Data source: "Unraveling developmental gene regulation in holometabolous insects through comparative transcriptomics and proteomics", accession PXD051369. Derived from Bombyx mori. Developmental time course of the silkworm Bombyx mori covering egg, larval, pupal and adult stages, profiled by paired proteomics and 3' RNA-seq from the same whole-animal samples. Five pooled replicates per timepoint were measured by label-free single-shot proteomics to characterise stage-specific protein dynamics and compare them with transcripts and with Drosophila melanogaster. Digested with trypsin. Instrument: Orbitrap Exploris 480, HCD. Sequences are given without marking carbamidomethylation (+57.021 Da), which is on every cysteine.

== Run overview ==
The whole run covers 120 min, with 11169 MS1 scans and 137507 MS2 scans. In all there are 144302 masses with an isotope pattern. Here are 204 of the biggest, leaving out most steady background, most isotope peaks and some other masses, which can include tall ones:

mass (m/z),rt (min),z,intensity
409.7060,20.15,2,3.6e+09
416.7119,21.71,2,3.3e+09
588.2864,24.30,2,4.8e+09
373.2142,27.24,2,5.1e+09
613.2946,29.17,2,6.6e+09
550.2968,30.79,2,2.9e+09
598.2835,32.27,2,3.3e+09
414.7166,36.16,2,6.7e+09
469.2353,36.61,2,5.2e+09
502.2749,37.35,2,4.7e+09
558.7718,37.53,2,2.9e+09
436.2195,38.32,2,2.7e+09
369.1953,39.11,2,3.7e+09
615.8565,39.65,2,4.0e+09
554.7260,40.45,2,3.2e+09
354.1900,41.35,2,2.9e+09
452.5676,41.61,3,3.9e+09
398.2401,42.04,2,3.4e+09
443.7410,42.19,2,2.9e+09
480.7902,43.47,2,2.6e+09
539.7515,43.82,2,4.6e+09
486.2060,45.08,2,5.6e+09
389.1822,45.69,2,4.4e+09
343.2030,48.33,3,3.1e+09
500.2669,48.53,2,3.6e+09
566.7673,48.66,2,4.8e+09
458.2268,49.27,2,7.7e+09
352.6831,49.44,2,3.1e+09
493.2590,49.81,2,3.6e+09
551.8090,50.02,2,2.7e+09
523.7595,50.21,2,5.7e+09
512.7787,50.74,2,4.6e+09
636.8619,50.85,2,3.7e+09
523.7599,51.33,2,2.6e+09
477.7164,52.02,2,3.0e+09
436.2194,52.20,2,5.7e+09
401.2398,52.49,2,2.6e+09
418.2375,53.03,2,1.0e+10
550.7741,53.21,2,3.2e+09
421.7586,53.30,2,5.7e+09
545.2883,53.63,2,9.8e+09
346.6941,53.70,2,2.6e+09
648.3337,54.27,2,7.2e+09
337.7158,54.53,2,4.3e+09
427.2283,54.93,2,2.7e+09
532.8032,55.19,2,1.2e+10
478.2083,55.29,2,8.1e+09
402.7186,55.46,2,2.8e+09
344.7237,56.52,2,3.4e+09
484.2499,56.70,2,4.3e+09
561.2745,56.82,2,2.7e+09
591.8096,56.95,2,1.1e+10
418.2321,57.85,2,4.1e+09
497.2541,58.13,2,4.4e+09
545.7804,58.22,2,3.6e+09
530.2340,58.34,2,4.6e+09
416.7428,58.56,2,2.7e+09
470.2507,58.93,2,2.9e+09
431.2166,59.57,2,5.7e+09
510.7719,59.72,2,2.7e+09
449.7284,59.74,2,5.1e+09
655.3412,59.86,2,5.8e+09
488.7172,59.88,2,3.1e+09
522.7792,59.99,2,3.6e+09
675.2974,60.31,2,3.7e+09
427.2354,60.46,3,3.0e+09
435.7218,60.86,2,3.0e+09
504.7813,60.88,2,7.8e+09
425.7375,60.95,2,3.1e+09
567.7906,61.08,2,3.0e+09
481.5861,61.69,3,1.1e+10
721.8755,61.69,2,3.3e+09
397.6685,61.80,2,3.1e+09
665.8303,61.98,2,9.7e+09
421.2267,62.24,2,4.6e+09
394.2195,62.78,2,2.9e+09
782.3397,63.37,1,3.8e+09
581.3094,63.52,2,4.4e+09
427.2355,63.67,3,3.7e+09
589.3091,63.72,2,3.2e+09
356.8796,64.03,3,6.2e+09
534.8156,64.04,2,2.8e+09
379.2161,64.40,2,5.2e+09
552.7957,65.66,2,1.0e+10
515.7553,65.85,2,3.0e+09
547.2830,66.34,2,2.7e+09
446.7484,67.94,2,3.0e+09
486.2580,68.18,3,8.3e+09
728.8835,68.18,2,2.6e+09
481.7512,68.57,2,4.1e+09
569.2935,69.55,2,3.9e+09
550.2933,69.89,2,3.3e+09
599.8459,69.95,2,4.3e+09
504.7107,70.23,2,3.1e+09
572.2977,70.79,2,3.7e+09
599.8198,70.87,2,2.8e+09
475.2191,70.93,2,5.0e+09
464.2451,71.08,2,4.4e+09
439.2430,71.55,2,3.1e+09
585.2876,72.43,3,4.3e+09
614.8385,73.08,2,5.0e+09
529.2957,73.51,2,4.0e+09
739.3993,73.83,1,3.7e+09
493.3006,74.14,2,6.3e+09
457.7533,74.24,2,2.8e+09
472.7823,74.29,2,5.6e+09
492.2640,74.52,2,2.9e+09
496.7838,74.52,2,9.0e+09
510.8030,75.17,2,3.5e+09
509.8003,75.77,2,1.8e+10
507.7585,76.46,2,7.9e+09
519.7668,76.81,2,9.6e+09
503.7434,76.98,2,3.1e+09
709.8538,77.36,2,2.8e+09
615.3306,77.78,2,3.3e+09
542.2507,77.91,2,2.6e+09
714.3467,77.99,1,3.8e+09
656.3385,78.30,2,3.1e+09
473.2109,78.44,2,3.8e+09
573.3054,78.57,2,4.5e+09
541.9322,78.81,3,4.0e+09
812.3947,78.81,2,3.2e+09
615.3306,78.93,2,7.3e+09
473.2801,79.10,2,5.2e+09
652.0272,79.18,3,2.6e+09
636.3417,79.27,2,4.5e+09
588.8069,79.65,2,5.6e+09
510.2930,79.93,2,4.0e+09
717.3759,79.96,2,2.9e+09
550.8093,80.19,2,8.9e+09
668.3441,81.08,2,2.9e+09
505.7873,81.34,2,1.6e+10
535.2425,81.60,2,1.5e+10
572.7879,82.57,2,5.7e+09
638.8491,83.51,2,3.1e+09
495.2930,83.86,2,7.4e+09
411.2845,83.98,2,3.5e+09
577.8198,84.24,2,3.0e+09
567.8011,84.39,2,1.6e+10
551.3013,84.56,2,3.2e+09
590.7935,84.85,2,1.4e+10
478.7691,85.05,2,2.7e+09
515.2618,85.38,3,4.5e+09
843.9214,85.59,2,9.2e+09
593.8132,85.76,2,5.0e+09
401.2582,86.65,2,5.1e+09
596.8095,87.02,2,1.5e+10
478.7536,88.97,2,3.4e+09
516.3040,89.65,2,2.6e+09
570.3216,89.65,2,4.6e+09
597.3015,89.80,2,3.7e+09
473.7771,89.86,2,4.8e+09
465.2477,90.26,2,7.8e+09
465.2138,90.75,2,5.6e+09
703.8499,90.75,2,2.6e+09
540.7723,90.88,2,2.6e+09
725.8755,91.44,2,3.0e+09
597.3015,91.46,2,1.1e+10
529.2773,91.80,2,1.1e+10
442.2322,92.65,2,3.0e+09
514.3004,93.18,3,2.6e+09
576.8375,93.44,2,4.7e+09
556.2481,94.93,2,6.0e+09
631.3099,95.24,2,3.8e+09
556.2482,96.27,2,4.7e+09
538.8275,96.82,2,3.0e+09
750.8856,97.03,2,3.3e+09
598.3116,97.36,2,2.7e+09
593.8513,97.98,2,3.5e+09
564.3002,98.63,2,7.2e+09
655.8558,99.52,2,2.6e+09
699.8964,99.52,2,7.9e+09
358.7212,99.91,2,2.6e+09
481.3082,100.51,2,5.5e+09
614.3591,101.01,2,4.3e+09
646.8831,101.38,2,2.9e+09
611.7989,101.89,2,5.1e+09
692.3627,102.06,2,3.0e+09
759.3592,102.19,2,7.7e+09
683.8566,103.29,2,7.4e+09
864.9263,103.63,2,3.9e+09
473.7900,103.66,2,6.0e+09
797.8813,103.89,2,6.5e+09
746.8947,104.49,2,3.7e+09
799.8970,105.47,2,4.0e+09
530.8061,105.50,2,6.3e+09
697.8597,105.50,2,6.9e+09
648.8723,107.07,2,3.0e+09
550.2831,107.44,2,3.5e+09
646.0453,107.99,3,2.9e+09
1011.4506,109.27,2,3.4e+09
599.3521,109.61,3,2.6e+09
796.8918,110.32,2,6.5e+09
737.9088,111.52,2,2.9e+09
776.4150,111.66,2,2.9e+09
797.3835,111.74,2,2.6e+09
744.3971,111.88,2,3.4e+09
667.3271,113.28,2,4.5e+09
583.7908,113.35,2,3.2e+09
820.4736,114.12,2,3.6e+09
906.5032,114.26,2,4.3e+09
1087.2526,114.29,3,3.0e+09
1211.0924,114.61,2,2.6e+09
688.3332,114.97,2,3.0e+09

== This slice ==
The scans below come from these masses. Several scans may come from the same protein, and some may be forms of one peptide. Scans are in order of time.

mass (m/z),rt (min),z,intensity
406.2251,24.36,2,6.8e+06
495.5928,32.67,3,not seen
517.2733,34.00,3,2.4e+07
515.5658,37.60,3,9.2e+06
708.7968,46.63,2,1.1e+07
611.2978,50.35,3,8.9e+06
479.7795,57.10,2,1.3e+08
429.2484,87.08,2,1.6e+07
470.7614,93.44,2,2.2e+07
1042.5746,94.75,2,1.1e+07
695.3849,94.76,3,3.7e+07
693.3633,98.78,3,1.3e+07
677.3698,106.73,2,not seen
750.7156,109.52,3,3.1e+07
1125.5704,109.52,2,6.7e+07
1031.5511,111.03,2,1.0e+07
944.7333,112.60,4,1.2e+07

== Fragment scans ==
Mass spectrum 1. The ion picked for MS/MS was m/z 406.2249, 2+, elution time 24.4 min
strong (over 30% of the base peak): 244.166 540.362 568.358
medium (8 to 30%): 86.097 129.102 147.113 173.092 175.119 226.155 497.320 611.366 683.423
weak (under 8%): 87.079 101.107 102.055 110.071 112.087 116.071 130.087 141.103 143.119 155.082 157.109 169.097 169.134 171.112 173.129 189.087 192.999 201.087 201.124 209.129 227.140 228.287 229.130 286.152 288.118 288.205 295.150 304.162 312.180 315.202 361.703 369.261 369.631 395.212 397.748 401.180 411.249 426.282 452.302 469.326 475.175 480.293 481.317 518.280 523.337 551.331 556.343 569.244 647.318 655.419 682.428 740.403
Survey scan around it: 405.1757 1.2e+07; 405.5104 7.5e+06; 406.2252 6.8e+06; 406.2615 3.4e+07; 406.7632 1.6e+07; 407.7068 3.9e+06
Labelled peaks:
86.10,imm L/I
102.06,imm E
110.07,imm H
112.09,imm R-17
157.11,y1-18
173.09,a2
175.12,y1
201.09,b2
288.12,b3
295.15,y2-17
312.18,y2
361.70,y6-18(2+)
411.25,y3
611.37,y5
740.40,y6
Best hit: AESLVHR (0.98)
Source protein: S-methyl-5'-thioadenosine phosphorylase (733102, Q1HQ82)

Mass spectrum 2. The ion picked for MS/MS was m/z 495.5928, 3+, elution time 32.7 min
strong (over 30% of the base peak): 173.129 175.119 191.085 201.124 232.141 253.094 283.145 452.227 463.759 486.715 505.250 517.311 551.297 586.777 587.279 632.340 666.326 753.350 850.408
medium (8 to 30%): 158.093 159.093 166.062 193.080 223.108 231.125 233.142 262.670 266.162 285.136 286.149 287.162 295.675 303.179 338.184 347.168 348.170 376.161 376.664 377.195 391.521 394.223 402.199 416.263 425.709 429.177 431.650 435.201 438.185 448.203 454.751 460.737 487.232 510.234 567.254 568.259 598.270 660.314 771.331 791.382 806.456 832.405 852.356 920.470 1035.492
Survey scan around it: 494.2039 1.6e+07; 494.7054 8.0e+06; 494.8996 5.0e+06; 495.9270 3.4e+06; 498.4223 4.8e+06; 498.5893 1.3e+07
Labelled peaks:
158.09,y1-17
175.12,y1
266.16,b2
338.18,y2
377.20,b3-17
394.22,b3
425.71,y7(2+)
435.20,y3-17
452.23,y3
551.30,y4
666.33,y5
753.35,y6
832.41,y7-18
850.41,y7
Best hit: KHQLQPSDVNYR (0.99)
Source protein: S-methyl-5'-thioadenosine phosphorylase (733102, Q1HQ82)
Looks chimeric with: YFHDCKDTLQR (3+, m/z 494.90): y2 303.18, y3 416.26, b3 448.20, y4 517.31, y5 632.34, y7 920.47, y8 1035.49

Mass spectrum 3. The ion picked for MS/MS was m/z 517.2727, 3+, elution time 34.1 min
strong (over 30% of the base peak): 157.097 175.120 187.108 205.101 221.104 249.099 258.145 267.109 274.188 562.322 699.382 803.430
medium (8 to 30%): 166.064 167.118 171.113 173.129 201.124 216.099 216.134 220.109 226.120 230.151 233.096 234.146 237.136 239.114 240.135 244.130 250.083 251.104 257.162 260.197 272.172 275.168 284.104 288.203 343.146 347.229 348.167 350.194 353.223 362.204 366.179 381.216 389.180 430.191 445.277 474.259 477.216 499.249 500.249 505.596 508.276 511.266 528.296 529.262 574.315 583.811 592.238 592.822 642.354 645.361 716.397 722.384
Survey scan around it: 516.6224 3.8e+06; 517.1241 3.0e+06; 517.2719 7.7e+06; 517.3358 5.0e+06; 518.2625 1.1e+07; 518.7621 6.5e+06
Labelled peaks:
239.11,a2
249.10,b2-18
257.16,y2-18
258.15,y2-17
267.11,b2
348.17,b3-18
350.19,y6(2+)
362.20,y3
366.18,b3
474.26,y12(3+)
477.22,b4-18
511.27,precursor-18(3+)
528.30,y9(2+)
529.26,b9-18(2+)
562.32,y5
583.81,y10-18(2+)
592.24,b5-18
592.82,y10(2+)
642.35,y11(2+)
699.38,y6
Best hit: EHVEDKIHSLSQK (0.99)
Source protein: Tropomyosin-2 (100101174, A0A8R2M523)
Looks chimeric with: TMSAAEAVQK (2+, m/z 518.26): b2 233.10, y4 445.28, y6 645.36, y7 716.40, y8 803.43

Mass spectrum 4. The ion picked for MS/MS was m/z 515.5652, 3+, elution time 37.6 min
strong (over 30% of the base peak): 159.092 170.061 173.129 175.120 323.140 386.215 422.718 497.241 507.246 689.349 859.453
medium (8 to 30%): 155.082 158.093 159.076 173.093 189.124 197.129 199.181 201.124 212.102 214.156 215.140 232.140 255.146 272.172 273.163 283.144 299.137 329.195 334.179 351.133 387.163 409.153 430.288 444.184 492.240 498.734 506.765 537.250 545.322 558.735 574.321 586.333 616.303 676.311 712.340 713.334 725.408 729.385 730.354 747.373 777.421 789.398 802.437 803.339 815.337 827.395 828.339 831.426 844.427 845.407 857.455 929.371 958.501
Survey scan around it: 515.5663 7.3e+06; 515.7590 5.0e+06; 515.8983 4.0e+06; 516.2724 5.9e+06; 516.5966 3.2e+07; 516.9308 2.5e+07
Labelled peaks:
158.09,y1-17
175.12,y1
212.10,int(GGP)
255.15,y2-17
272.17,y2
329.20,y3
386.22,y4
409.15,int(CTF)
497.24,y5-18
537.25,b4
616.30,y6
712.34,y7-18
713.33,y7-17
730.35,y7
815.34,b6
828.34,y8-17
929.37,b7
Best hit: KCTFYDNTEGGPR (0.99)
Source protein: S-methyl-5'-thioadenosine phosphorylase (733102, Q1HQ82)

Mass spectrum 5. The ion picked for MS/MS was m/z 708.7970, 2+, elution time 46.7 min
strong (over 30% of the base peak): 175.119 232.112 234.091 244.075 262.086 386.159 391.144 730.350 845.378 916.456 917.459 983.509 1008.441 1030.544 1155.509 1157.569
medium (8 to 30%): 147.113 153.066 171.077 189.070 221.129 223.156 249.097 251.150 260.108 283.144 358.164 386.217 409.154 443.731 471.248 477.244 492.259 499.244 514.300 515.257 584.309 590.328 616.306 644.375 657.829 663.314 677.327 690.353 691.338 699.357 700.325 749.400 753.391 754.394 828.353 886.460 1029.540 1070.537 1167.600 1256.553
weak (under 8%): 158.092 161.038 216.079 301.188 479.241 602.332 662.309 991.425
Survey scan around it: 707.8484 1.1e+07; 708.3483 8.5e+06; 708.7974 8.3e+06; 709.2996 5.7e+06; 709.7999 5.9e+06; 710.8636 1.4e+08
Compared with scan 4, the neutral mass is about 128.09 Da lighter. Recurring here: scan 4's y1, y4, y6 and y7. Moved by the same mass: that scan's b4 to 409.15 (b3 here).
Labelled peaks:
158.09,y1-17
175.12,y1
234.09,a2
244.08,b2-18
262.09,b2
386.22,y4
391.14,b3-18
409.15,b3
515.26,y5
616.31,y6
730.35,y7
828.35,y8-17
845.38,y8
1008.44,y9
1155.51,y10
1256.55,y11
Best hit: CTFYDNTEGGPR (0.99)
Source protein: S-methyl-5'-thioadenosine phosphorylase (733102, Q1HQ82)

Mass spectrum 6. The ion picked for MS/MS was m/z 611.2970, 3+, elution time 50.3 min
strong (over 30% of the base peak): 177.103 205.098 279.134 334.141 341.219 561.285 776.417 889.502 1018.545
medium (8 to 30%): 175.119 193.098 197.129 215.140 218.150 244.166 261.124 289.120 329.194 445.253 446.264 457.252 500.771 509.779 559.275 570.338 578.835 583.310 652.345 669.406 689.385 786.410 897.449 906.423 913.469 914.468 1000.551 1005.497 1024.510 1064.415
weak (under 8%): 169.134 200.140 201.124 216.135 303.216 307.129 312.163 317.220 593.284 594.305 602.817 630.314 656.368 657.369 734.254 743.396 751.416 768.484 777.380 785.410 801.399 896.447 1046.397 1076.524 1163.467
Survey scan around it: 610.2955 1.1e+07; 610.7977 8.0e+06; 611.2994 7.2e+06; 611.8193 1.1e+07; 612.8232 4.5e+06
Labelled peaks:
175.12,y1
193.10,a2
312.16,y3-17
329.19,y3
457.25,y4
570.34,y5
669.41,y6
734.25,b6
768.48,y7
1046.40,b10-18
1064.42,b10
1163.47,b11
Best hit: GYSCHETGTAVVIQGPR (0.90)
Source protein: S-methyl-5'-thioadenosine phosphorylase (733102, Q1HQ82)

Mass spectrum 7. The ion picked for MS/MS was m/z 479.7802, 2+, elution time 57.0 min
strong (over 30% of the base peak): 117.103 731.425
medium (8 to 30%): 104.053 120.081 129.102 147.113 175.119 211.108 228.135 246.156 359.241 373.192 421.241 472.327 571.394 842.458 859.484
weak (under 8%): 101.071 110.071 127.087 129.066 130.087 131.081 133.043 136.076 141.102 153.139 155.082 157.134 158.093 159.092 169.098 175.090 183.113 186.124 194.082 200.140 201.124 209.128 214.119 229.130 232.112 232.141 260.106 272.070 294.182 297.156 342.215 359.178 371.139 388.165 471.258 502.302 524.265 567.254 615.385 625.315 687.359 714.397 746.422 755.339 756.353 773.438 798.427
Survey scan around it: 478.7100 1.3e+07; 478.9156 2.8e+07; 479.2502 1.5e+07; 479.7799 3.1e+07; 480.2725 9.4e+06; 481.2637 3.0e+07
Labelled peaks:
101.07,imm Q
133.04,imm C(cam)
158.09,y1-17
175.12,y1
200.14,a2
211.11,b2-17
228.14,b2
229.13,y2-17
232.11,int(CV-28)
246.16,y2
260.11,int(CV)
342.22,y3-17
359.24,y3
371.14,b3-17
373.19,int(CVL)
388.17,b3
472.33,y4
571.39,y5
714.40,y6-17
731.43,y6
842.46,y7-17
859.48,y7
Best hit: VQCVLLAR (0.99)
Source protein: S-methyl-5'-thioadenosine phosphorylase (733102, Q1HQ82)

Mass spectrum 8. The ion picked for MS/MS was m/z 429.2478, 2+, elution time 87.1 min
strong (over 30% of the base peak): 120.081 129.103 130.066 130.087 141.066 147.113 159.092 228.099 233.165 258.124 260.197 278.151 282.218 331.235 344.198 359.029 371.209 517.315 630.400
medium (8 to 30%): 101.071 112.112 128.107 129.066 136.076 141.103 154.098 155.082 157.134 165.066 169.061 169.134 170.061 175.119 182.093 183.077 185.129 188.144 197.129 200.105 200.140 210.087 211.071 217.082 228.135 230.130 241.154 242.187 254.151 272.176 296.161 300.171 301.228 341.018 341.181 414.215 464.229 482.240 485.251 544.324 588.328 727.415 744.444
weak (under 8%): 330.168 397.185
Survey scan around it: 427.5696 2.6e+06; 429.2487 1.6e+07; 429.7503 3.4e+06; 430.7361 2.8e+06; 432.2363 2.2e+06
Labelled peaks:
129.10,y1-18
130.09,y1-17
147.11,y1
159.09,imm W
200.11,a2
210.09,b2-18
211.07,b2-17
228.10,b2
242.19,y2-18
260.20,y2
331.24,y3
341.18,b3
371.21,int(IWA)
414.22,int(NIW)
485.25,int(NIWA)
517.32,y4
630.40,y5
727.42,y6-17
744.44,y6
Best hit: (ac)-ANIWALK (0.85)
Source protein: S-methyl-5'-thioadenosine phosphorylase (733102, Q1HQ82)

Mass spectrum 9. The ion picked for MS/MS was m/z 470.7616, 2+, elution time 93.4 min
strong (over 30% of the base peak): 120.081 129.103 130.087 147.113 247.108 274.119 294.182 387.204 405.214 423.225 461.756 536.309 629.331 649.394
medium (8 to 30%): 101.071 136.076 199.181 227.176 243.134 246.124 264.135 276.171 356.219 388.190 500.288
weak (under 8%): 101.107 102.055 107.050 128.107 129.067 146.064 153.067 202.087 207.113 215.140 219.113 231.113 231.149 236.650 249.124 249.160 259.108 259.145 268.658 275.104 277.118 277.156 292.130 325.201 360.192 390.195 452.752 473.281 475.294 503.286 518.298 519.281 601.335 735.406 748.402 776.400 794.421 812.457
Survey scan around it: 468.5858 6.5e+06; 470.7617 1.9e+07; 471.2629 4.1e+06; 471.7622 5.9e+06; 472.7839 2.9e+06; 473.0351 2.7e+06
Labelled peaks:
101.07,a1
101.11,imm K
102.06,imm E
120.08,imm F
129.10,y1-18
130.09,y1-17
136.08,imm Y
147.11,y1
199.18,int(IL-28)
215.14,int(LE-28)
227.18,int(IL)
243.13,int(LE)
249.12,int(EF-28)
259.11,int(EF-18)
264.14,a2
268.66,y4(2+)
274.12,b2-18
275.10,b2-17
276.17,y2-18
277.12,int(EF)
277.16,y2-17
292.13,b2
294.18,y2
325.20,y5(2+)
356.22,int(ILE)
387.20,b3-18
388.19,b3-17
405.21,b3
423.23,y3
461.76,precursor-18(2+)
500.29,b4-18
503.29,int(ILEF)
518.30,b4
519.28,y4-17
536.31,y4
629.33,b5-18
649.39,y5
776.40,b6-18
812.46,y6
Best hit: QYILEFK (0.75)

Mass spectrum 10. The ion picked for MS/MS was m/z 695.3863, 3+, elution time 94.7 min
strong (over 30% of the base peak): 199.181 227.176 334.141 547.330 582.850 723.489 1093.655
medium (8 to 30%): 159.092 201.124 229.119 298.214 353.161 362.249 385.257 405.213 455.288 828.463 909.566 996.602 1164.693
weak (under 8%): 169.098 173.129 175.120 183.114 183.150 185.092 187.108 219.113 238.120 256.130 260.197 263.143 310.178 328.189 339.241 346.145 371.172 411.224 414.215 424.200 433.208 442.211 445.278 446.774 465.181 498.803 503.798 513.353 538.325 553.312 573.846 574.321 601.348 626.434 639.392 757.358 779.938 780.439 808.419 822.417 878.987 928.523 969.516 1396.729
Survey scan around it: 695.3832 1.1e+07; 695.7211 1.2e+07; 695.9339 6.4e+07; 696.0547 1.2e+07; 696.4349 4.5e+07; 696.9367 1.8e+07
Labelled peaks:
201.12,a2
229.12,b2
260.20,y2
310.18,b3-18
328.19,b3
411.22,b4-18
445.28,y4
574.32,y5
779.94,y14(2+)
780.44,y14(2+) iso1
828.46,y15(2+)
878.99,y16(2+)
928.52,y17(2+)
969.52,b18(2+)
Best hit: EVVTPFGRPSDVLIEGQIK (0.90)
Source protein: S-methyl-5'-thioadenosine phosphorylase (733102, Q1HQ82)
Looks chimeric with: LLAPSWPLKPLR (2+, m/z 695.93): y1 175.12, b2 227.18, b3 298.21, y3 385.26, y4 513.35, y5 626.43, y6 723.49, y7 909.57, y8 996.60, y9 1093.66, y10 1164.69

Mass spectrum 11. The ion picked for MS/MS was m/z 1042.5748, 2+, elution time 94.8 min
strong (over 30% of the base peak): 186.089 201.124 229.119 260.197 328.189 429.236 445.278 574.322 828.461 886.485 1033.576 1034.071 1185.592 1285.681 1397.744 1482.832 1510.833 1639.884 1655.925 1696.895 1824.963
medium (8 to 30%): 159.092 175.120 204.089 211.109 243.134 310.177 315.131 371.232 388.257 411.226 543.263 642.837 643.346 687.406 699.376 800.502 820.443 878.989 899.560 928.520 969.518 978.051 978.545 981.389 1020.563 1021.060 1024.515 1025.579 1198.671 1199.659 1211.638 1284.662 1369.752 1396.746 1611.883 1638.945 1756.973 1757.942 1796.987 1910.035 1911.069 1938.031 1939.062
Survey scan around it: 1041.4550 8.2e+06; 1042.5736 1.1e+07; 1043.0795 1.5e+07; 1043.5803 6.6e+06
The same neutral mass as scan 10, in a different charge state and at about the same time. The peaks in common include that scan's b3, b18(2+), y2, y4, y5, y15(2+), y16(2+) and y17(2+).
Labelled peaks:
186.09,int(GQ)
201.12,a2
211.11,b2-18
229.12,b2
243.13,int(IE)
260.20,y2
310.18,b3-18
315.13,int(EGQ)
328.19,b3
371.23,y3-17
388.26,y3
411.23,b4-18
429.24,b4
445.28,y4
574.32,y5
642.84,b12(2+)
687.41,y6
699.38,b13(2+)
820.44,b15(2+)
828.46,y15(2+)
878.99,y16(2+)
886.49,b8
899.56,y8
928.52,y17(2+)
969.52,b18(2+)
978.05,y18(2+)
978.55,y18(2+) iso1
1033.58,precursor-18(2+)
1034.07,precursor-17(2+)
1185.59,b11
1198.67,y11
1284.66,b12
1369.75,a13
1397.74,b13
1482.83,a14
1510.83,b14
1611.88,a15
1639.88,b15
1655.93,y15
1696.90,b16
1756.97,y16
1824.96,b17
1910.04,a18
1938.03,b18
Best hit: EVVTPFGRPSDVLIEGQIK (0.99)
Source protein: S-methyl-5'-thioadenosine phosphorylase (733102, Q1HQ82)

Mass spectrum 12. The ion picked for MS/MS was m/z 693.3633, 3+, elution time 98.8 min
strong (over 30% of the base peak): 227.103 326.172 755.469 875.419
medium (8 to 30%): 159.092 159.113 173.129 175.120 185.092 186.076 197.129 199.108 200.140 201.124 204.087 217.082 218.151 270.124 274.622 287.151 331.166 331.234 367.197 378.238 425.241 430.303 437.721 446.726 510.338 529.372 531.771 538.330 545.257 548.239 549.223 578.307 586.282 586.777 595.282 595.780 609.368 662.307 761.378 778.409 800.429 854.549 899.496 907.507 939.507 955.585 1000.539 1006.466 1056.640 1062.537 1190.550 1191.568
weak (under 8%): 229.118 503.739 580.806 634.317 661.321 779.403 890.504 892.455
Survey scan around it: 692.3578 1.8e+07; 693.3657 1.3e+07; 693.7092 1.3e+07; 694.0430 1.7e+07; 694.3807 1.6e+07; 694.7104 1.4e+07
Labelled peaks:
159.09,imm W
200.14,y2-18
201.12,y2-17
218.15,y2
270.12,a2
326.17,int(VPE)
331.23,y3
378.24,y7(2+)
425.24,int(VPEV)
430.30,y4
529.37,y5
549.22,b5
662.31,b6
755.47,y7
761.38,b7
875.42,b8
955.59,y9
1056.64,y10
Best hit: (pyro)-QWGGHLVNM(ox)TTVPEVVLAK (0.99)
Source protein: S-methyl-5'-thioadenosine phosphorylase (733102, Q1HQ82)

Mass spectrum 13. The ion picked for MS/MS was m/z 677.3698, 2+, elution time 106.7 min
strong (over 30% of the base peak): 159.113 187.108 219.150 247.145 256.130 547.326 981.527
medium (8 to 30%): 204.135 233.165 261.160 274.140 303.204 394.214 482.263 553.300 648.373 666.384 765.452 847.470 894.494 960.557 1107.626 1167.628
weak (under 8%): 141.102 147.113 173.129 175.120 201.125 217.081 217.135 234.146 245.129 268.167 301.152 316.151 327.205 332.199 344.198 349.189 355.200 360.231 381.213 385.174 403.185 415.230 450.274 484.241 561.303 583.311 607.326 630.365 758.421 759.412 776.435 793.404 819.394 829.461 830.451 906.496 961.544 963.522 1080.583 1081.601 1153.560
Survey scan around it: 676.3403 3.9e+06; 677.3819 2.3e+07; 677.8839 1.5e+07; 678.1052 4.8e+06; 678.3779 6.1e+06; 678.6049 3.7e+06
Labelled peaks:
147.11,y1
159.11,a2
187.11,b2
217.08,int(SE)
234.15,y2
256.13,b3-18
274.14,b3
316.15,int(VSE)
355.20,b4-18
381.21,y3
403.19,int(SVSE)
482.26,y4
553.30,y5
648.37,y6-18
666.38,y6
765.45,y7
894.49,y8
963.52,y9-18
981.53,y9
1167.63,y11
Best hit: SVSVSEVLATFSK (0.99)
Source protein: S-methyl-5'-thioadenosine phosphorylase (733102, Q1HQ82)

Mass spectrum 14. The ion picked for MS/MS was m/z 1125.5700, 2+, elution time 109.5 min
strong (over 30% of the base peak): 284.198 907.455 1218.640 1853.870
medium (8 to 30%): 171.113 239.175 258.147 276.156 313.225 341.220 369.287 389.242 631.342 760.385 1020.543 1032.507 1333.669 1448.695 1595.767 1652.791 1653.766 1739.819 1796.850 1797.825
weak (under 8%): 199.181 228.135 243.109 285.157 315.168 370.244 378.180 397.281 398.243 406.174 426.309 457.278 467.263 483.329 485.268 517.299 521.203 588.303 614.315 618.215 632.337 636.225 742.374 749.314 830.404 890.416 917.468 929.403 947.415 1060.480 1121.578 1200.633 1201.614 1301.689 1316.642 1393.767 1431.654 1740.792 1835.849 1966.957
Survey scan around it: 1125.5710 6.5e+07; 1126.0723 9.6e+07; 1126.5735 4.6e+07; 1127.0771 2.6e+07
Labelled peaks:
171.11,b2
228.14,int(IGG)
243.11,int(NQ)
258.15,y2-18
276.16,y2
284.20,b3
315.17,int(IGGS)
341.22,int(GIIG)
369.29,a4
389.24,y3
397.28,b4
517.30,y4
588.30,int(PTLFE)
614.32,y5-17
631.34,y5
742.37,y6-18
760.39,y6
907.46,y7
917.47,b10
1020.54,y8
1032.51,b11
1121.58,y9
1200.63,y10-18
1201.61,y10-17
1218.64,y10
1316.64,y11-17
1333.67,y11
1431.65,y12-17
1448.70,y12
1595.77,y13
1652.79,y14
1739.82,y15
1796.85,y16
1835.85,y17-18
1853.87,y17
1966.96,y18
Best hit: IGIIGGSGFDDPTLFENQIEK (0.99)
Source protein: S-methyl-5'-thioadenosine phosphorylase (733102, Q1HQ82)

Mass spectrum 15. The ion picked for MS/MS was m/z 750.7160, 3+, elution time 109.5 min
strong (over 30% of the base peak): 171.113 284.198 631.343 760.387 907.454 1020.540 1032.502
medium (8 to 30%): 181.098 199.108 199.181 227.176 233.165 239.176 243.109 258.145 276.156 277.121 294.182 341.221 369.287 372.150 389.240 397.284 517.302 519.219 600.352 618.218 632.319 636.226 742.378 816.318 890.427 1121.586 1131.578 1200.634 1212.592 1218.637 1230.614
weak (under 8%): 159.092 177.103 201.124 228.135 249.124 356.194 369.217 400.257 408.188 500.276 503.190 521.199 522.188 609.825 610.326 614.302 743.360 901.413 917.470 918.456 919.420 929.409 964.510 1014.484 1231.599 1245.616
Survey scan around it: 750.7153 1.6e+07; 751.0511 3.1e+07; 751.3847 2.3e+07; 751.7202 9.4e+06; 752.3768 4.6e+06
Same neutral mass as scan 14, in a different charge state and at about the same time. The peaks in common include that scan's y3, y4, y5, y6, y7, y8, y9 and y10.
Labelled peaks:
171.11,b2
181.10,int(PT-18)
199.11,int(PT)
199.18,int(II-28)
227.18,int(II)
228.14,int(IGG)
243.11,int(NQ)
249.12,int(FE-28)
258.15,y2-18
276.16,y2
277.12,int(FE)
284.20,b3
341.22,int(GIIG)
356.19,int(NQI)
369.29,a4
372.15,int(ENQ)
389.24,y3
397.28,b4
500.28,y4-17
517.30,y4
519.22,int(FENQ)
609.83,y10(2+)
610.33,y10(2+) iso1
631.34,y5
742.38,y6-18
743.36,y6-17
760.39,y6
890.43,y7-17
907.45,y7
917.47,b10
1014.48,b11-18
1020.54,y8
1032.50,b11
1121.59,y9
1200.63,y10-18
1212.59,b13-18
1218.64,y10
1230.61,b13
Best hit: IGIIGGSGFDDPTLFENQIEK (0.99)
Source protein: S-methyl-5'-thioadenosine phosphorylase (733102, Q1HQ82)

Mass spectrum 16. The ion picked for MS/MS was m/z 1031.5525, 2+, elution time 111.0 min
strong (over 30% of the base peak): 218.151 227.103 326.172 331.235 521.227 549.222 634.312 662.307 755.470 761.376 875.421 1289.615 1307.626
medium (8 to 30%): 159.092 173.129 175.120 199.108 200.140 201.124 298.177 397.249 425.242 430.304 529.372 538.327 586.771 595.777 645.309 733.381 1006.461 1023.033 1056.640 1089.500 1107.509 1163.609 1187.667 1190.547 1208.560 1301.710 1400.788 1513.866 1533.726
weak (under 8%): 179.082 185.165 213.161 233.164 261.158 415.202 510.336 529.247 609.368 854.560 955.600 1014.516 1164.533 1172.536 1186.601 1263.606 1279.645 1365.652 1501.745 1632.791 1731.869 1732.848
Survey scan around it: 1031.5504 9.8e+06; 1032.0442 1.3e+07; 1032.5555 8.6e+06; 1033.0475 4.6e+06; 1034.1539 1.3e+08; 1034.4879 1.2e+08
Relative to scan 12, the neutral mass is about 15.98 Da lighter. Recurring here: scan 12's b7, b8, y2, y3, y4, y5, y7 and y10.
Labelled peaks:
159.09,imm W
185.17,int(LV-28)
199.11,int(PE-28)
200.14,y2-18
201.12,y2-17
213.16,int(LV)
218.15,y2
227.10,int(PE)
298.18,int(TVP)
326.17,int(VPE)
331.24,y3
425.24,int(VPEV)
430.30,y4
521.23,a5
529.37,y5
538.33,int(PEVVL)
549.22,b5
595.78,b11-18(2+)
609.37,int(PEVVLA)
634.31,a6
645.31,b12-18(2+)
662.31,b6
733.38,a7
755.47,y7
761.38,b7
875.42,b8
1006.46,b9
1023.03,precursor-17(2+)
1056.64,y10
1089.50,b10-18
1107.51,b10
1187.67,y11
1190.55,b11-18
1208.56,b11
1289.62,b12-18
1301.71,y12
1307.63,b12
1400.79,y13
1513.87,y14
1533.73,b14
1632.79,b15
1731.87,b16
Best hit: (pyro)-QWGGHLVNMTTVPEVVLAK (0.90)
Source protein: S-methyl-5'-thioadenosine phosphorylase (733102, Q1HQ82)

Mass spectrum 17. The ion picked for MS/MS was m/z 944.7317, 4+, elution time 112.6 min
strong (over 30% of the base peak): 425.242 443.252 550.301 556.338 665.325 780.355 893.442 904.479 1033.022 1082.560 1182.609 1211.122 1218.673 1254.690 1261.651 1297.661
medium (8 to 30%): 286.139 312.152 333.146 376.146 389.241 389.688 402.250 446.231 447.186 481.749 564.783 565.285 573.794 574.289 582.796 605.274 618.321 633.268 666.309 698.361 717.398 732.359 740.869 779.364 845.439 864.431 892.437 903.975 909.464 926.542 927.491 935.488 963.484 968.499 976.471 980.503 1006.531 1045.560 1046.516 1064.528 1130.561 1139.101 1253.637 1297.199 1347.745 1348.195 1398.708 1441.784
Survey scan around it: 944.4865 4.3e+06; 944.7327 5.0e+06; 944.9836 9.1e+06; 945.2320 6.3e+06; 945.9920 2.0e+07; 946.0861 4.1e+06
Labelled peaks:
286.14,int(GDL)
333.15,b6-18(2+)
389.69,b7-18(2+)
446.23,b8-18(2+)
481.75,b9-18(2+)
550.30,y4
582.80,b11-18(2+)
618.32,b12-18(2+)
665.33,y5
740.87,b15-18(2+)
779.36,b7-17
780.36,y6
892.44,b8-17
893.44,y7
903.98,y15(2+)
904.48,y15(2+) iso1
909.46,b8
963.48,b9-17
968.50,y16(2+)
976.47,b19-17(2+)
980.50,b9
1006.53,y8
1033.02,y17(2+)
1064.53,b10-17
1082.56,y18(2+)
1139.10,y19(2+)
1182.61,b11
1211.12,y21(2+)
1218.67,y10
1253.64,b12
1261.65,y22(2+)
Best hit: QVGCTHILATTATGSLVEEYRPGDLVILDDFIDR with an M+1 precursor (0.90)
Source protein: S-methyl-5'-thioadenosine phosphorylase (733102, Q1HQ82)

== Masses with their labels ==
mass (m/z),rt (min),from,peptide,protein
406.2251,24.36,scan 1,AESLVHR,S-methyl-5'-thioadenosine phosphorylase (Q1HQ82)
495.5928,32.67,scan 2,KHQLQPSDVNYR,S-methyl-5'-thioadenosine phosphorylase (Q1HQ82)
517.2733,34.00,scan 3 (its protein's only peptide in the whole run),EHVEDKIHSLSQK,Tropomyosin-2 (A0A8R2M523) (rests on one peptide)
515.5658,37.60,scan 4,KCTFYDNTEGGPR,S-methyl-5'-thioadenosine phosphorylase (Q1HQ82)
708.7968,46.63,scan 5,CTFYDNTEGGPR,S-methyl-5'-thioadenosine phosphorylase (Q1HQ82)
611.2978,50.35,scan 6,GYSCHETGTAVVIQGPR,S-methyl-5'-thioadenosine phosphorylase (Q1HQ82)
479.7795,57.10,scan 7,VQCVLLAR,S-methyl-5'-thioadenosine phosphorylase (Q1HQ82)
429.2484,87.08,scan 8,(ac)-ANIWALK,S-methyl-5'-thioadenosine phosphorylase (Q1HQ82)
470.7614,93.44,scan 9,QYILEFK (uncertain),-
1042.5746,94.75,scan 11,EVVTPFGRPSDVLIEGQIK,S-methyl-5'-thioadenosine phosphorylase (Q1HQ82)
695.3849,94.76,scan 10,EVVTPFGRPSDVLIEGQIK,S-methyl-5'-thioadenosine phosphorylase (Q1HQ82)
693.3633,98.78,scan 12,(pyro)-QWGGHLVNM(ox)TTVPEVVLAK,S-methyl-5'-thioadenosine phosphorylase (Q1HQ82)
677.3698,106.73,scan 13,SVSVSEVLATFSK,S-methyl-5'-thioadenosine phosphorylase (Q1HQ82)
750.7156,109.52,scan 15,IGIIGGSGFDDPTLFENQIEK,S-methyl-5'-thioadenosine phosphorylase (Q1HQ82)
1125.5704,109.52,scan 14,IGIIGGSGFDDPTLFENQIEK,S-methyl-5'-thioadenosine phosphorylase (Q1HQ82)
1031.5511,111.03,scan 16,(pyro)-QWGGHLVNMTTVPEVVLAK,S-methyl-5'-thioadenosine phosphorylase (Q1HQ82)
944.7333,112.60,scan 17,QVGCTHILATTATGSLVEEYRPGDLVILDDFIDR with an M+1 precursor,S-methyl-5'-thioadenosine phosphorylase (Q1HQ82)

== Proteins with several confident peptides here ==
- Scans 1, 2, 4, 5, 6, 7, 8, 10, 11, 12, 13, 14, 15, 16 and 17: 12 peptides of S-methyl-5'-thioadenosine phosphorylase (733102, Q1HQ82). These scans cover residues 9-48, 50-57, 61-113, 118-130, 157-173, 178-203 and 227-239 of its 279 residues.